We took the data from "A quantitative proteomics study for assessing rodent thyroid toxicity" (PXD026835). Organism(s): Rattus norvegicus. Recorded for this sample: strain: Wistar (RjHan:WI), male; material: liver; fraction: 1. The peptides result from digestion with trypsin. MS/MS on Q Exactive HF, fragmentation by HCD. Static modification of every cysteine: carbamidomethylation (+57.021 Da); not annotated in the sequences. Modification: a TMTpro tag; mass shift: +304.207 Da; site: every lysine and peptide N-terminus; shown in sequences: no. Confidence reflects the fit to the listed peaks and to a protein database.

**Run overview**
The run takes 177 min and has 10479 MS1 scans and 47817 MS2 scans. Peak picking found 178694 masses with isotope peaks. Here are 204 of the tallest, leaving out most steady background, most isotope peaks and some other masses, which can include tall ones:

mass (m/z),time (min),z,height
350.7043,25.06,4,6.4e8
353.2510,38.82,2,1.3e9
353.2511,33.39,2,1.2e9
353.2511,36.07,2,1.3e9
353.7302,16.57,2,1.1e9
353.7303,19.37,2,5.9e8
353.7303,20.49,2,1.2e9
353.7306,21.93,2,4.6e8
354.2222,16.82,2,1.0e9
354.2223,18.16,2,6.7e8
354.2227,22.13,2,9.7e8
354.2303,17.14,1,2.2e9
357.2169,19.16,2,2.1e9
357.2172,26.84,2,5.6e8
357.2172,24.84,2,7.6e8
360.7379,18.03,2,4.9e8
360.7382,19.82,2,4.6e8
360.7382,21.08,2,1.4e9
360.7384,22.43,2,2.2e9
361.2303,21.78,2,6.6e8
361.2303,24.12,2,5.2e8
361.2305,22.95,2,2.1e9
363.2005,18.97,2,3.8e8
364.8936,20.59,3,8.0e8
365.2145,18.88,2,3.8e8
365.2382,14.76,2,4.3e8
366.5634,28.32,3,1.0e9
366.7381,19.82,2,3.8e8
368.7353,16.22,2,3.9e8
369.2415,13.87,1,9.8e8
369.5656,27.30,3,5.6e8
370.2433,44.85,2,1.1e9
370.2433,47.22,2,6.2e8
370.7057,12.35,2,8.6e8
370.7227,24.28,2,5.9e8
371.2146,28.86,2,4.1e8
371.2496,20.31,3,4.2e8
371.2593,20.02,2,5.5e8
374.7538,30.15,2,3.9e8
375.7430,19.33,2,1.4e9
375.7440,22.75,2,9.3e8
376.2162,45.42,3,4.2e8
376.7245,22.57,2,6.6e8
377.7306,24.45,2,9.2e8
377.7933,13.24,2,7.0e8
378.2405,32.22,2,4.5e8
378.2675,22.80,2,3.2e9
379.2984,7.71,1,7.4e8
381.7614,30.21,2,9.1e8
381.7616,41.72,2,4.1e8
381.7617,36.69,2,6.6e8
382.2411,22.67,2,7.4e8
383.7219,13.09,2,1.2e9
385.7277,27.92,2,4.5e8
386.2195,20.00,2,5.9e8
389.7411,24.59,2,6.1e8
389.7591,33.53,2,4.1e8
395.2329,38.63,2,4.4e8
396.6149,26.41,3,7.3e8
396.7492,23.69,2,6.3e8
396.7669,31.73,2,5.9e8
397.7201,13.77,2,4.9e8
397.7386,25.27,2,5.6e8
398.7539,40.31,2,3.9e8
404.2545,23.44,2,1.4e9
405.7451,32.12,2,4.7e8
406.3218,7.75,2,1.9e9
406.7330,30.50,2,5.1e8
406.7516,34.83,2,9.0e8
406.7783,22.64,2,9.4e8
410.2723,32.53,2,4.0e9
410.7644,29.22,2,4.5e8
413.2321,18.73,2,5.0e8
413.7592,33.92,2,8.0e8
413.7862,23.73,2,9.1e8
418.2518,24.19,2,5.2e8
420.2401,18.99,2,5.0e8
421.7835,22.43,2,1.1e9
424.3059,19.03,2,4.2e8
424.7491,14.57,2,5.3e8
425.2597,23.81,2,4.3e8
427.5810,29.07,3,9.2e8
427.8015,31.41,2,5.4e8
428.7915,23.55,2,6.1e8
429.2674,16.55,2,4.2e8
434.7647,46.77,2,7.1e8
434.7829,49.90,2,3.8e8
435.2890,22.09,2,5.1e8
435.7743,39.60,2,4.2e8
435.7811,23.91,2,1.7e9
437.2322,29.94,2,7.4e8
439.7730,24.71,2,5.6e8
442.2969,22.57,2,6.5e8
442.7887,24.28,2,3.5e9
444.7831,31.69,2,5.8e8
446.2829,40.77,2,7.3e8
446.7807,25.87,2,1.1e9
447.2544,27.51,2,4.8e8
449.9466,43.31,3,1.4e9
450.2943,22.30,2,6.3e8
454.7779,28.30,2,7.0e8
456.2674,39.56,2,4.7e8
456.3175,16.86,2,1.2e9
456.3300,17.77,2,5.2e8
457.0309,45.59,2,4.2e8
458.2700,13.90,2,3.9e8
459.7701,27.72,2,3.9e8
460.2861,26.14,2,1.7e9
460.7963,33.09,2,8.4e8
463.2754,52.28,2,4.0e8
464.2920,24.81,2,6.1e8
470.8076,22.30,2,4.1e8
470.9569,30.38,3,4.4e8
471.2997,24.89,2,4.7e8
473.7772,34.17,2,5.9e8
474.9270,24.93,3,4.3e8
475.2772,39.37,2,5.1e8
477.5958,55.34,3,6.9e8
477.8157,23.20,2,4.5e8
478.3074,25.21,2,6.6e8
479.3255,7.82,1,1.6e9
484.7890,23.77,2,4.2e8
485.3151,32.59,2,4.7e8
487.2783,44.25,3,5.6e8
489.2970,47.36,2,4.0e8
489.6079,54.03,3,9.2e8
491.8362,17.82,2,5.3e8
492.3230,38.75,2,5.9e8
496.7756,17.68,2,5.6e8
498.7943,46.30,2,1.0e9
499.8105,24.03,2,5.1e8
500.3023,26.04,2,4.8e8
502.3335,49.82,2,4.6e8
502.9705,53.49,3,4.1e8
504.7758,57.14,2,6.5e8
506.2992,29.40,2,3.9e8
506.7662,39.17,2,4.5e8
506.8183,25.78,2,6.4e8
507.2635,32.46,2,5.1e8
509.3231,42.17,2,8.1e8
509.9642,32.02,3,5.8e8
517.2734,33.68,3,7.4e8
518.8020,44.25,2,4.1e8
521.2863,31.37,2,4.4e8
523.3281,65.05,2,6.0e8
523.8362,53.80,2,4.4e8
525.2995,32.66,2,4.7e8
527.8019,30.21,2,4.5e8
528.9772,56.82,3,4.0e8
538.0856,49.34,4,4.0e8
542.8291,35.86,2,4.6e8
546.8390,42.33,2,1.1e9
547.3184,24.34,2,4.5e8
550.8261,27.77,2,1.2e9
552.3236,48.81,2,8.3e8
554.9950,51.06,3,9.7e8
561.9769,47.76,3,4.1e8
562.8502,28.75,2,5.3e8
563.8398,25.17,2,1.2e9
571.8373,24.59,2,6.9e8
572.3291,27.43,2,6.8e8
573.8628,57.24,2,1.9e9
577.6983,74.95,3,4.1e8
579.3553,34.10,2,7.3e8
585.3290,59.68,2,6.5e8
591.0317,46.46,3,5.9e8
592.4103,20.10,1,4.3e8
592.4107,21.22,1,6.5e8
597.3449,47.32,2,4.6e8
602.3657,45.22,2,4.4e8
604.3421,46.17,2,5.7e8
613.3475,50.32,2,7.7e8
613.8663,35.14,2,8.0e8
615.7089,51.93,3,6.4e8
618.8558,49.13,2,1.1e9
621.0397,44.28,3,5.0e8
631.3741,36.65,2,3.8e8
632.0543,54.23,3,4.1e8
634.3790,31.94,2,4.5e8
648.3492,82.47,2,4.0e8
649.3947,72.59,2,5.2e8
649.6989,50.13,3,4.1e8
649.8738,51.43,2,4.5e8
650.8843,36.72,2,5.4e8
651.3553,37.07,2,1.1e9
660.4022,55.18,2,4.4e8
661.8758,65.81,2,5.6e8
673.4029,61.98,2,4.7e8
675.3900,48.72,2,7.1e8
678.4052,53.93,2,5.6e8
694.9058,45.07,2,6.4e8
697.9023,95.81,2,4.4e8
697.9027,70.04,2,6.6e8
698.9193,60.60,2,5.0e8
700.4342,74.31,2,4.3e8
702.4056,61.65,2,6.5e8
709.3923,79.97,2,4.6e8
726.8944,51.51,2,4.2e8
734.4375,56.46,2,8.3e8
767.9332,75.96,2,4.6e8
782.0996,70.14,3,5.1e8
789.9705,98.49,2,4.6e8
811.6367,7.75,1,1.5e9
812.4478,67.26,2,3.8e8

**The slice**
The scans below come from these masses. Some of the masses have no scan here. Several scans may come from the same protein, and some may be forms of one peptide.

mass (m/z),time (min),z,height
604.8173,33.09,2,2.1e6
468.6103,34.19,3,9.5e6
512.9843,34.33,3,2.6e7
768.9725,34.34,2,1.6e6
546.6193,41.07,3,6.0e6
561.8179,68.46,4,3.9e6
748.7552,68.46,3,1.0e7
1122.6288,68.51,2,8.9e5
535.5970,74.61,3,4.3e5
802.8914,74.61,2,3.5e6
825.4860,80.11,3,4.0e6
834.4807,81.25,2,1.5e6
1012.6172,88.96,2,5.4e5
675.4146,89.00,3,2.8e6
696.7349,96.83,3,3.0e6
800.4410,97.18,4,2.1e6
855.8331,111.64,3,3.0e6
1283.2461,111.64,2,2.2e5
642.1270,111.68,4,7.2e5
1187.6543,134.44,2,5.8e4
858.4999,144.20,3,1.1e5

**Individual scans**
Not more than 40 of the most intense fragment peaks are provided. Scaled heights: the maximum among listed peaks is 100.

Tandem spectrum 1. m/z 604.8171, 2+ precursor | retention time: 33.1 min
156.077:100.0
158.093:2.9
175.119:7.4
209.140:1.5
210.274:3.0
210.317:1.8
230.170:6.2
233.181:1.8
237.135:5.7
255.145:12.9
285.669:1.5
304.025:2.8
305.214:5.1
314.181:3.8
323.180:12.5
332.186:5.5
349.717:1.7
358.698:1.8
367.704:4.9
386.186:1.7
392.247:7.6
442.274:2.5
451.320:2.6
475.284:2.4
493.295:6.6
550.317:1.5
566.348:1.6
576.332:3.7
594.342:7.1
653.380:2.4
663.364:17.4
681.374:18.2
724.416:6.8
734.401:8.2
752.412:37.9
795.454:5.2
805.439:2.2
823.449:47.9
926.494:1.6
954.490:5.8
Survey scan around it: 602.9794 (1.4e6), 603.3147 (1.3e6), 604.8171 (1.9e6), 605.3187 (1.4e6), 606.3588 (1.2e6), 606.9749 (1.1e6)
Candidate: STTSAAMVH
Assignment confidence: secure
Alternatives: none
Source protein: a variant or close relative of Carboxylesterase 1E (Ces1e, Q63108)
Ions assigned:
y1 156.08
y2-H2O 237.14
y2 255.15
intact tag 305.21
y3 386.19
b1 392.25
b2-H2O 475.28
b2 493.30
a3 566.35
b3-H2O 576.33
b3 594.34
a4 653.38
b4-H2O 663.36
b4 681.37
a5 724.42
b5-H2O 734.40
b5 752.41
a6 795.45
b6-H2O 805.44
b6 823.45
a7 926.49
b7 954.49

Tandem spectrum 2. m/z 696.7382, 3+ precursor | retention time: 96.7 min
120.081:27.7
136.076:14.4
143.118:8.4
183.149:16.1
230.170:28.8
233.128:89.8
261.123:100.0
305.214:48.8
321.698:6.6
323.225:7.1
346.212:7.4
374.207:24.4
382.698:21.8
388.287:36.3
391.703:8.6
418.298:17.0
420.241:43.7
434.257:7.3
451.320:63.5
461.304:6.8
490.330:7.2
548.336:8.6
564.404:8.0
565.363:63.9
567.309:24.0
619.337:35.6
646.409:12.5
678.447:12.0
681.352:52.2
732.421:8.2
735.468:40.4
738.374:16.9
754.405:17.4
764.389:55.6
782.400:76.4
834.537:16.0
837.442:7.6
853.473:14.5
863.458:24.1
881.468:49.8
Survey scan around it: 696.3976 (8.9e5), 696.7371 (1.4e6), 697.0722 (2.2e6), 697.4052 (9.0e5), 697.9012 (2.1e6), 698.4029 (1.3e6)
Candidate: DFNTVPYIVGINK
Assignment confidence: secure
Alternatives: none
Source protein: Carboxylesterase 1E (Ces1e, Q63108)
Ions assigned:
immonium F 120.08
immonium Y 136.08
int PY-CO 233.13
int PY 261.12
intact tag 305.21
int PYI 374.21
b1 420.24
y1 451.32
y2-NH3 548.34
y2 565.36
b2 567.31
y3 678.45
b3 681.35
y4 735.47
a4 754.41
b4-H2O 764.39
b4 782.40
y5 834.54
a5 853.47
b5-H2O 863.46
b5 881.47

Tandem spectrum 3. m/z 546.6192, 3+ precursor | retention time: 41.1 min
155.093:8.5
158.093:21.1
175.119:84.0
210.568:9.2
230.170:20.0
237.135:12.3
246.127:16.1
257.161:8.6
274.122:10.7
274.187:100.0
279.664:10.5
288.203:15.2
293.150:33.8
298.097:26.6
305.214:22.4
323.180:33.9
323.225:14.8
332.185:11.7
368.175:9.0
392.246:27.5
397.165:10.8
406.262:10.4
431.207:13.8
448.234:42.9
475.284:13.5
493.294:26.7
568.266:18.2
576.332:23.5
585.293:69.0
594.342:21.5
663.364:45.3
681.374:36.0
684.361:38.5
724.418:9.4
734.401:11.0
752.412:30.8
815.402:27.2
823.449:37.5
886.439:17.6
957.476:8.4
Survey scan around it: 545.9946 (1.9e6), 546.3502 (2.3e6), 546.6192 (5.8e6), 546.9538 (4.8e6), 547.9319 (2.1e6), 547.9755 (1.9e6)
Against scan 1, the neutral mass is about 429.22 Da heavier. Shared peaks include that scan's b1, b2, b3, b4, b5 and b6. Moved by the same mass: scan 1's y1 to 585.29 (y4 here), y2 to 684.36 (y5 here), y3 to 815.40 (y6 here).
Candidate: STTSAAMVHCLR
Assignment confidence: secure
Alternatives: none
Source protein: a variant or close relative of Carboxylesterase 1E (Ces1e, Q63108)
Ions assigned:
y1-NH3 158.09
y1 175.12
int VH 237.14
int CL-CO 246.13
int CL 274.12
y2 288.20
y4²⁺ 293.15
int HC 298.10
intact tag 305.21
int MVH 368.18
b1 392.25
int VHC 397.17
y3-NH3 431.21
y3 448.23
b2-H2O 475.28
b2 493.29
y4-NH3 568.27
b3-H2O 576.33
y4 585.29
b3 594.34
b4-H2O 663.36
b4 681.37
y5 684.36
a5 724.42
b5-H2O 734.40
b5 752.41
y6 815.40
b6 823.45
y7 886.44
y8 957.48

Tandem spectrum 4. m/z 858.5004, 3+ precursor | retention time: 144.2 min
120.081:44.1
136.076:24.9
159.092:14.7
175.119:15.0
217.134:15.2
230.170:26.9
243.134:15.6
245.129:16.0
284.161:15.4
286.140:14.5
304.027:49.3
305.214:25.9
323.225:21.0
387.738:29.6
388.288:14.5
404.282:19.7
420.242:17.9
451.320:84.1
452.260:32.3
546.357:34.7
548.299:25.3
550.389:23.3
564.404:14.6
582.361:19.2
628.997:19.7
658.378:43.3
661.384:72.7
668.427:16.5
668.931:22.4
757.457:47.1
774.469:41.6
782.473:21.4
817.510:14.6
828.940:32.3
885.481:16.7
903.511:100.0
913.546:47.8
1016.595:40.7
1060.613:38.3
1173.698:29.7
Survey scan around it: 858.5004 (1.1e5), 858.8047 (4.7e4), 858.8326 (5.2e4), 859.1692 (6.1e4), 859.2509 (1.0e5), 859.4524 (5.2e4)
Candidate: DQLLELIGDVIFGVPSVIVSR
Assignment confidence: secure
Alternatives: none
Source protein: Carboxylesterase 1E (Ces1e, Q63108)
Ions assigned:
immonium F 120.08
y1 175.12
int LE 243.13
int VPS 284.16
int IGD 286.14
intact tag 305.21
b1 420.24
b2 548.30
b3 661.38
y7 757.46
b4 774.47
b5 903.51
y9 913.55
b6 1016.60
y10 1060.61
y11 1173.70

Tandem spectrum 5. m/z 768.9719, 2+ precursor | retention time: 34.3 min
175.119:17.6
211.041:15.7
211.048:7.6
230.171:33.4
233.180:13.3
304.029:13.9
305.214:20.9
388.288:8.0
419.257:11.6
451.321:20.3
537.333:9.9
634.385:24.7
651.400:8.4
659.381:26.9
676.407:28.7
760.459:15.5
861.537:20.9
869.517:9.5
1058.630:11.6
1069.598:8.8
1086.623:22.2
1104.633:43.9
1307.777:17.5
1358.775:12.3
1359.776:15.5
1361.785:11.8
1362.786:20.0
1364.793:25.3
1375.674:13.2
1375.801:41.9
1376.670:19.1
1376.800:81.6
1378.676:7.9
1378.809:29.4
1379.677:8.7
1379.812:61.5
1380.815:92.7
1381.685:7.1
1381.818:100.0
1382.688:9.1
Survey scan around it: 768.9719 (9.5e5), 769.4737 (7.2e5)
Candidate: NTRPLAEK
Assignment confidence: secure
Alternatives: none
Source protein: Carboxylesterase 1E (Ces1e, Q63108)
Ions assigned:
intact tag 305.21
b1 419.26
y1 451.32
y3 651.40
b3-NH3 659.38
b3 676.41
prec-NH3²⁺ 760.46
y5 861.54
b5-NH3 869.52
a7 1058.63
b7-NH3 1069.60
b7 1086.62

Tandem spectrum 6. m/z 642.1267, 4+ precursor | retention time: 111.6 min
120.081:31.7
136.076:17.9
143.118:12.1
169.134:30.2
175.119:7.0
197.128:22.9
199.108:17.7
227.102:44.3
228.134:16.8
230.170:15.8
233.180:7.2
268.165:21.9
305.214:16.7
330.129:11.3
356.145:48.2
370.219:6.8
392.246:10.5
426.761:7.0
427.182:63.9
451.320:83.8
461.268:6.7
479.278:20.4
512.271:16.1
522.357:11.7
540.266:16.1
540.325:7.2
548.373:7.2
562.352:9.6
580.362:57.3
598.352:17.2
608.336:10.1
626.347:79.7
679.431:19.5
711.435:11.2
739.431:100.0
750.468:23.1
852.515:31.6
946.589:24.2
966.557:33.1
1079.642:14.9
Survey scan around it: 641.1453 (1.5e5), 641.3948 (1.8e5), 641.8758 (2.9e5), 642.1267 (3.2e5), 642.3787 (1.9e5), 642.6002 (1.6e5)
Candidate: SSFLLNLPEEAIPVAVEK via the M+1 peak
Assignment confidence: secure
Alternatives: none
Source protein: Carboxylesterase 1E (Ces1e, Q63108)
Ions assigned:
immonium F 120.08
int PV-CO 169.13
int PV 197.13
int PE-CO 199.11
int PE 227.10
int LN 228.13
int PVA 268.17
intact tag 305.21
int EEA 330.13
int PEE 356.15
b1 392.25
int PEEA 427.18
y1 451.32
b2-H2O 461.27
b2 479.28
int PEEAI 540.27
y2-H2O 562.35
y2 580.36
a3 598.35
b3-H2O 608.34
b3 626.35
y3 679.43
a4 711.44
b4 739.43
y4 750.47
b5 852.52
y6 946.59
b6 966.56
b7 1079.64

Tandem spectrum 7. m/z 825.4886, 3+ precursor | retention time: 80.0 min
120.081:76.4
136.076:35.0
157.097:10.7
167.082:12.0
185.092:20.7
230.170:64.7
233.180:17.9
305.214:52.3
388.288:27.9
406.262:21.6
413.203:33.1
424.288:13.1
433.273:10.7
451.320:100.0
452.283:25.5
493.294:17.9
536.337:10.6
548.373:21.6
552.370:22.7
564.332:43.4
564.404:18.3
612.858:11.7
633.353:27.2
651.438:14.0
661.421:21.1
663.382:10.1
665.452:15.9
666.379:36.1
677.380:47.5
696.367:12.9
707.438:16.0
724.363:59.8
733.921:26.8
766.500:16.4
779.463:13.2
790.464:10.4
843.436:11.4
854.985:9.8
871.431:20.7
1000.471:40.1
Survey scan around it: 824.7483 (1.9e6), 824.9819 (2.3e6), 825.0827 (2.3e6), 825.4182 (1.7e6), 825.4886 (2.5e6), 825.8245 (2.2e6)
Candidate: QKTEEELLETTLK
Assignment confidence: secure
Alternatives: none
Source protein: Carboxylesterase 1E (Ces1e, Q63108)
Ions assigned:
intact tag 305.21
b2-H2O²⁺ 424.29
b1 433.27
y1 451.32
y2 564.40
b5²⁺ 612.86
y3 665.45
b6²⁺ 677.38
b7²⁺ 733.92
y4 766.50
b8²⁺ 790.46
b9²⁺ 854.99

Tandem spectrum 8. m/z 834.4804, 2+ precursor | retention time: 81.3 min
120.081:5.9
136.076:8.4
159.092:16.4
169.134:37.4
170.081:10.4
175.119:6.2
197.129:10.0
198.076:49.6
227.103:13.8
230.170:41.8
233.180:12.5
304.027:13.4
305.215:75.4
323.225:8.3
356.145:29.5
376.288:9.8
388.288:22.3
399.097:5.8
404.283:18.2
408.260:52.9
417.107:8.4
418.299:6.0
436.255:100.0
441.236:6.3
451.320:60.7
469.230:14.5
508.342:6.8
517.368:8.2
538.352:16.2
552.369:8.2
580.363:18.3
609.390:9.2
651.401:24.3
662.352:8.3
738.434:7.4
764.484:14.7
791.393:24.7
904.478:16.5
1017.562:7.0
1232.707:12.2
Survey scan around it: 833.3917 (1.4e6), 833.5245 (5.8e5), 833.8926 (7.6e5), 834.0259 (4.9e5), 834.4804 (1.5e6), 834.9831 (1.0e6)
Candidate: MPEEILAEK
Assignment confidence: secure
Alternatives: none
Source protein: Carboxylesterase 1E (Ces1e, Q63108)
Ions assigned:
int PE 227.10
intact tag 305.22
int PEE 356.15
a1 408.26
b1 436.26
y1 451.32
int PEEI 469.23
y2 580.36
y3 651.40
b3 662.35
y4 764.48
b4 791.39
b5 904.48
b6 1017.56
y8 1232.71

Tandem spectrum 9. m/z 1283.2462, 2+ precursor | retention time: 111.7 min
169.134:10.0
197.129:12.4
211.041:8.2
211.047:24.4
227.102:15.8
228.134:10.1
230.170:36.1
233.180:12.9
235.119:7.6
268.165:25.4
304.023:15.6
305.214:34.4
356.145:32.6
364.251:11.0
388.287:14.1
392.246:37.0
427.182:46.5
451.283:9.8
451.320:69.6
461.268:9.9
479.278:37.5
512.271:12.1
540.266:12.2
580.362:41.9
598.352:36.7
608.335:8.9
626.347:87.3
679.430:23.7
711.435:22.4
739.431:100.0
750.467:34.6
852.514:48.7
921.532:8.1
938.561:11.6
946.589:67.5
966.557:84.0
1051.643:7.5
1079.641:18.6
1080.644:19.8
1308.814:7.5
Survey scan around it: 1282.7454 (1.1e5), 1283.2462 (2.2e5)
Candidate: SSFLLNLPEEAIPVAVEK via the M+1 peak
Assignment confidence: secure
Alternatives: none
Source protein: Carboxylesterase 1E (Ces1e, Q63108)
Ions assigned:
int PV-CO 169.13
int PV 197.13
int PE 227.10
int LN 228.13
int PVA 268.17
intact tag 305.21
int PEE 356.15
a1 364.25
b1 392.25
int PEEA 427.18
a2 451.28
y1 451.32
b2-H2O 461.27
b2 479.28
int PEEAI 540.27
y2 580.36
a3 598.35
b3-H2O 608.34
b3 626.35
y3 679.43
a4 711.44
b4 739.43
y4 750.47
b5 852.51
a6 938.56
y6 946.59
b6 966.56
a7 1051.64
b7 1079.64
b7+i 1080.64

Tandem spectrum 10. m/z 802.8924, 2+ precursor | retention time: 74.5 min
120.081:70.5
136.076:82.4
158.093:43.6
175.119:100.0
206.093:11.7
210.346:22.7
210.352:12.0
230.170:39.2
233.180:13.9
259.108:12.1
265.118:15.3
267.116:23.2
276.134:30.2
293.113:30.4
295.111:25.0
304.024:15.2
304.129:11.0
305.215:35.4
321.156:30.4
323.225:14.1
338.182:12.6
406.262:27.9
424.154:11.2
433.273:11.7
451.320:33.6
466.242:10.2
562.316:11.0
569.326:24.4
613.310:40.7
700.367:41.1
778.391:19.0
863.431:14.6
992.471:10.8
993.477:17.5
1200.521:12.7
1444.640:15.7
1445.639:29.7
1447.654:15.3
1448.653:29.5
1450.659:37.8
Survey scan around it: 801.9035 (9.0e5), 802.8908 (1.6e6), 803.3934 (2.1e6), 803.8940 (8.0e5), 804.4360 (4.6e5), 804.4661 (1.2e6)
Candidate: TYMYEFQYR
Assignment confidence: secure
Alternatives: none
Source protein: Carboxylesterase 1E (Ces1e, Q63108) (or a close relative)
Ions assigned:
immonium F 120.08
immonium Y 136.08
y1-NH3 158.09
y1 175.12
int YE-CO 265.12
int YM-CO 267.12
int FQ 276.13
int YE 293.11
int YM 295.11
intact tag 305.22
y2-NH3 321.16
y2 338.18
b1 406.26
int MYE 424.15
y3 466.24
b2 569.33
y4 613.31
b3 700.37
b4 863.43
b5 992.47

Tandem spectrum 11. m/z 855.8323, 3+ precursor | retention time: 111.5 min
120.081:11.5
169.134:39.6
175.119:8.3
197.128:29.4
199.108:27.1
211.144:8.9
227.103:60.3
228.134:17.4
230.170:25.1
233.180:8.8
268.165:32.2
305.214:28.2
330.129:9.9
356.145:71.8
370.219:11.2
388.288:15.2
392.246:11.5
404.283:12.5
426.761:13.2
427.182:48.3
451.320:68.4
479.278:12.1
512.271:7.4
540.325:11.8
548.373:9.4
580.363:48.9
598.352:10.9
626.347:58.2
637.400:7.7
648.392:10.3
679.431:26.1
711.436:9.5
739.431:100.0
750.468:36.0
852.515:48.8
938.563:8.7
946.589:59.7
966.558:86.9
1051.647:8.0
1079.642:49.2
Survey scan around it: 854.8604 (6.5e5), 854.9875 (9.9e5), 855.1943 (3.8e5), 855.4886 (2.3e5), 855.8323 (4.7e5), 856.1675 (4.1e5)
Candidate: SSFLLNLPEEAIPVAVEK via the M+1 peak
Assignment confidence: secure
Alternatives: none
Source protein: Carboxylesterase 1E (Ces1e, Q63108)
Ions assigned:
immonium F 120.08
int PV-CO 169.13
int PV 197.13
int PE-CO 199.11
int LP 211.14
int PE 227.10
int LN 228.13
int PVA 268.17
intact tag 305.21
int EEA 330.13
int PEE 356.15
b1 392.25
int PEEA 427.18
y1 451.32
b2 479.28
y2 580.36
a3 598.35
b3 626.35
y3 679.43
a4 711.44
b4 739.43
y4 750.47
b5 852.52
a6 938.56
y6 946.59
b6 966.56
a7 1051.65
b7 1079.64

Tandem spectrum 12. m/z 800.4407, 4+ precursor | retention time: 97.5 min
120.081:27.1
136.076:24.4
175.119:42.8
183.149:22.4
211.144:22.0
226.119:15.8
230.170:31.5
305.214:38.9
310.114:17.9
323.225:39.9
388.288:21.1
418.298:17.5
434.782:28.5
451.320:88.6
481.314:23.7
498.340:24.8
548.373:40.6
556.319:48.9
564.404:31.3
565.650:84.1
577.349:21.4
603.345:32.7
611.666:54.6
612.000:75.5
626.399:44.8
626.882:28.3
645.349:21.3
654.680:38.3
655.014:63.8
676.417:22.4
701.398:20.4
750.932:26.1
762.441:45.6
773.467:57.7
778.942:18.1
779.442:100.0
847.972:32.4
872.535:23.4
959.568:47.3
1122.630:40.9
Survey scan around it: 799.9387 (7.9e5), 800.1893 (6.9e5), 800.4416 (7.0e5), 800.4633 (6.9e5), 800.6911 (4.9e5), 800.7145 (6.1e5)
Candidate: MKPSTVVGDHGDEIYSVFGAPILR via the M+2 peak
Assignment confidence: secure
Alternatives: none
Source protein: Carboxylesterase 1E (Ces1e, Q63108)
Ions assigned:
immonium F 120.08
immonium Y 136.08
y1 175.12
int GAP 226.12
intact tag 305.21
int GDH 310.11
b2²⁺ 434.78
y4-NH3 481.31
y4 498.34
b5²⁺ 577.35
b12³⁺ 611.67
b12³⁺+i 612.00
y6 626.40
b6²⁺ 626.88
b13³⁺ 654.68
b13³⁺+i 655.01
b7²⁺ 676.42
b9²⁺ 762.44
y7 773.47
y8 872.54
y9 959.57
y10 1122.63

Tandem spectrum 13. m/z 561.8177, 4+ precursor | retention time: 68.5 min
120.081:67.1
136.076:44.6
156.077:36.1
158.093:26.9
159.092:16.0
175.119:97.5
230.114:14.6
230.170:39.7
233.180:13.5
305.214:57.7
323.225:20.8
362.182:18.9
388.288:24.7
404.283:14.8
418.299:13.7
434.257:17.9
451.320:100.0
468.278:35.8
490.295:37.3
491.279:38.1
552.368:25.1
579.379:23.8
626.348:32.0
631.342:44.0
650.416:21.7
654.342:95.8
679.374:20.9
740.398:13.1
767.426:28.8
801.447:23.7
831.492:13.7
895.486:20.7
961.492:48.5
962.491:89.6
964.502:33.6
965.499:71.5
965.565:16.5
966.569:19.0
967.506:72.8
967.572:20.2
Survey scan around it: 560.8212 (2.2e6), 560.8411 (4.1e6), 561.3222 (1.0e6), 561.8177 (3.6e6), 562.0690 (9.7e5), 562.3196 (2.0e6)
Candidate: EGYLQIGATTQQAQK
Assignment confidence: secure
Alternatives: none
Source protein: Carboxylesterase 1E (Ces1e, Q63108) (or a close relative)
Ions assigned:
immonium Y 136.08
int GAT 230.11
intact tag 305.21
b1 434.26
y1 451.32
b2 491.28
y2 579.38
a3 626.35
y3 650.42
b3 654.34
b4 767.43
b5 895.49

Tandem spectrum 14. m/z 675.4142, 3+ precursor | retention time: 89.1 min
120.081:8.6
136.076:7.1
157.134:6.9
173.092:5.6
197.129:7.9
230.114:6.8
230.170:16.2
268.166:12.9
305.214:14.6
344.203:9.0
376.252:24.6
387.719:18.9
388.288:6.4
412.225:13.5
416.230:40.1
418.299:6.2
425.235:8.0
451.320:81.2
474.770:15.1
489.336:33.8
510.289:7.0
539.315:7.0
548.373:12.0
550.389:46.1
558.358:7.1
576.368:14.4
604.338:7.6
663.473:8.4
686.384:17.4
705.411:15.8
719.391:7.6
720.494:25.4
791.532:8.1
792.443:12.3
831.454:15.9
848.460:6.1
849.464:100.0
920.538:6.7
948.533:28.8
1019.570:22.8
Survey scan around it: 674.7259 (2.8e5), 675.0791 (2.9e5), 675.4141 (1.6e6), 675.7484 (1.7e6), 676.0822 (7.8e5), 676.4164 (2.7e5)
Candidate: AISESGVALTAGLVK
Assignment confidence: secure
Alternatives: none
Source protein: Carboxylesterase 1E (Ces1e, Q63108)
Ions assigned:
int TA 173.09
int TAG 230.11
intact tag 305.21
b1 376.25
y1 451.32
b2 489.34
a3 548.37
y2 550.39
b3-H2O 558.36
b3 576.37
y3 663.47
b4 705.41
y4 720.49
y5 791.53
b5 792.44
b6-H2O 831.45
b6 849.46
a7 920.54
b7 948.53
b8 1019.57

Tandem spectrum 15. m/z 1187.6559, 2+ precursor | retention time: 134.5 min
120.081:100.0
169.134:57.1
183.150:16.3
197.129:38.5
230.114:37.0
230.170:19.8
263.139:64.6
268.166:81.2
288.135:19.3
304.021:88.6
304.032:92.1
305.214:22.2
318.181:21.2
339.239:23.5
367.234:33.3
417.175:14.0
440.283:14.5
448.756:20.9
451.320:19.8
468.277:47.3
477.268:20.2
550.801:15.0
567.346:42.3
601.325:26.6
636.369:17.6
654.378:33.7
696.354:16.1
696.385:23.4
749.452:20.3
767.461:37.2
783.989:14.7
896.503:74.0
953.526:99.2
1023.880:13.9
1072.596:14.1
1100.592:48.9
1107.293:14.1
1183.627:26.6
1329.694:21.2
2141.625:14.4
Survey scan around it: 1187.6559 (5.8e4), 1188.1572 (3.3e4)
Candidate: YVSLEGFTQPVAVFLGVPF
Assignment confidence: secure
Alternatives: none
Source protein: Carboxylesterase 1E (Ces1e, Q63108) (or a close relative)
Ions assigned:
immonium F 120.08
int PV-CO 169.13
int PV 197.13
int TQ 230.11
y2 263.14
int PVA 268.17
intact tag 305.21
int AVF 318.18
int PVAV 367.23
a1 440.28
b1 468.28
b2 567.35
b3-H2O 636.37
b3 654.38
b4-H2O 749.45
b4 767.46
b5 896.50
b6 953.53
a7 1072.60
b7 1100.59
b8-H2O 1183.63
b9 1329.69

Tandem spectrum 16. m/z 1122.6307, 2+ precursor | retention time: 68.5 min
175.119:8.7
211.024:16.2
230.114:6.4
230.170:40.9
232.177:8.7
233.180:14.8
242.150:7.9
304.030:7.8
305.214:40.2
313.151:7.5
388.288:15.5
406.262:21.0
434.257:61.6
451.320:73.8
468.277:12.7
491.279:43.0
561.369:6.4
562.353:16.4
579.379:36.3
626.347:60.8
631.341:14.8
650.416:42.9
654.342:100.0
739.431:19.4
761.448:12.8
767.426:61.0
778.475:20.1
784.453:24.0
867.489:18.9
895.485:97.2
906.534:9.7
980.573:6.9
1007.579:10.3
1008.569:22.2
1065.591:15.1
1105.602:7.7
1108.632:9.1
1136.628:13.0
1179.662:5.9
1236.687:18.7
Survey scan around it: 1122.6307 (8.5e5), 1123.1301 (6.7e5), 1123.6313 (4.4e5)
Same neutral mass as scan 13, at another charge and at about the same time. The peaks in common include that scan's b1, b2, b3, b4, b5, y1, y2 and y3.
Candidate: EGYLQIGATTQQAQK
Assignment confidence: secure
Alternatives: none
Source protein: Carboxylesterase 1E (Ces1e, Q63108) (or a close relative)
Ions assigned:
int TQ 230.11
int LQ 242.15
intact tag 305.21
a1 406.26
b1 434.26
y1 451.32
b2 491.28
y2-H2O 561.37
y2-NH3 562.35
y2 579.38
a3 626.35
y3 650.42
b3 654.34
a4 739.43
y4-NH3 761.45
b4 767.43
y4 778.48
a5 867.49
b5 895.49
y5 906.53
a6 980.57
y6 1007.58
b6 1008.57
b7 1065.59
y7 1108.63
b8 1136.63
y8 1179.66
y9 1236.69

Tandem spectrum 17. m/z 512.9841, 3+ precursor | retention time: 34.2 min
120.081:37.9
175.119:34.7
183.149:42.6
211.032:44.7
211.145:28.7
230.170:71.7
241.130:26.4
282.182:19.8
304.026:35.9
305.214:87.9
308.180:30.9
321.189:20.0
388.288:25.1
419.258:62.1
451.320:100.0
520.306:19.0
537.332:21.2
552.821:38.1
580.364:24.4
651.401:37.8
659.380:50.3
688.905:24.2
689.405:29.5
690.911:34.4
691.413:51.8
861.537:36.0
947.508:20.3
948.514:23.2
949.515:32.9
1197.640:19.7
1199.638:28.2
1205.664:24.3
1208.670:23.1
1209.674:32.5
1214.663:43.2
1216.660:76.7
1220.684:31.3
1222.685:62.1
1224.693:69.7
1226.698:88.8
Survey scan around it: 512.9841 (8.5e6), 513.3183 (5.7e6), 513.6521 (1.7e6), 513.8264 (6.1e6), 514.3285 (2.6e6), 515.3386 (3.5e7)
The same neutral mass as scan 5, at another charge and at about the same time. Shared peaks include scan 5's b1, y1, y3 and y5.
Candidate: NTRPLAEK
Assignment confidence: secure
Alternatives: none
Source protein: Carboxylesterase 1E (Ces1e, Q63108)
Ions assigned:
int PLA 282.18
intact tag 305.21
b1 419.26
y1 451.32
b2 520.31
y2 580.36
y3 651.40
b3-NH3 659.38
y5 861.54

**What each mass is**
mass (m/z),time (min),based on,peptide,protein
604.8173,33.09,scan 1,STTSAAMVH,a variant or close relative of Ces1e
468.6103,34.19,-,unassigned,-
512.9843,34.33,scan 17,NTRPLAEK,Ces1e
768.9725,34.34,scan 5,NTRPLAEK,Ces1e
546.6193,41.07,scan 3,STTSAAMVHCLR,a variant or close relative of Ces1e
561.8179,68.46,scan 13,EGYLQIGATTQQAQK,Ces1e (or a close relative)
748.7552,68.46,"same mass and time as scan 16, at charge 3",EGYLQIGATTQQAQK,Ces1e (or a close relative)
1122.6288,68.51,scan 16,EGYLQIGATTQQAQK,Ces1e (or a close relative)
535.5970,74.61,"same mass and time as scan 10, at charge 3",TYMYEFQYR,Ces1e (or a close relative)
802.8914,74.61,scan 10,TYMYEFQYR,Ces1e (or a close relative)
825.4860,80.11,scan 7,QKTEEELLETTLK,Ces1e
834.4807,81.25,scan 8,MPEEILAEK,Ces1e
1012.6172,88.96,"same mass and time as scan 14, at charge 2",AISESGVALTAGLVK,Ces1e
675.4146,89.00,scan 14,AISESGVALTAGLVK,Ces1e
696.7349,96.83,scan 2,DFNTVPYIVGINK,Ces1e
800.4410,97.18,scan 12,MKPSTVVGDHGDEIYSVFGAPILR via the M+2 peak,Ces1e
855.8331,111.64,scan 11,SSFLLNLPEEAIPVAVEK via the M+1 peak,Ces1e
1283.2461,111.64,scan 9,SSFLLNLPEEAIPVAVEK via the M+1 peak,Ces1e
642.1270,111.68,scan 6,SSFLLNLPEEAIPVAVEK via the M+1 peak,Ces1e
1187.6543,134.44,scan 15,YVSLEGFTQPVAVFLGVPF,Ces1e (or a close relative)
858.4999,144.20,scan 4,DQLLELIGDVIFGVPSVIVSR,Ces1e

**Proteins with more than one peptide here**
- Scans 1, 2, 3, 4, 5, 6, 7, 8, 9, 10, 11, 12, 13, 14, 15, 16 and 17: 13 peptides of Carboxylesterase 1E (Ces1e, Q63108) or of its close relatives.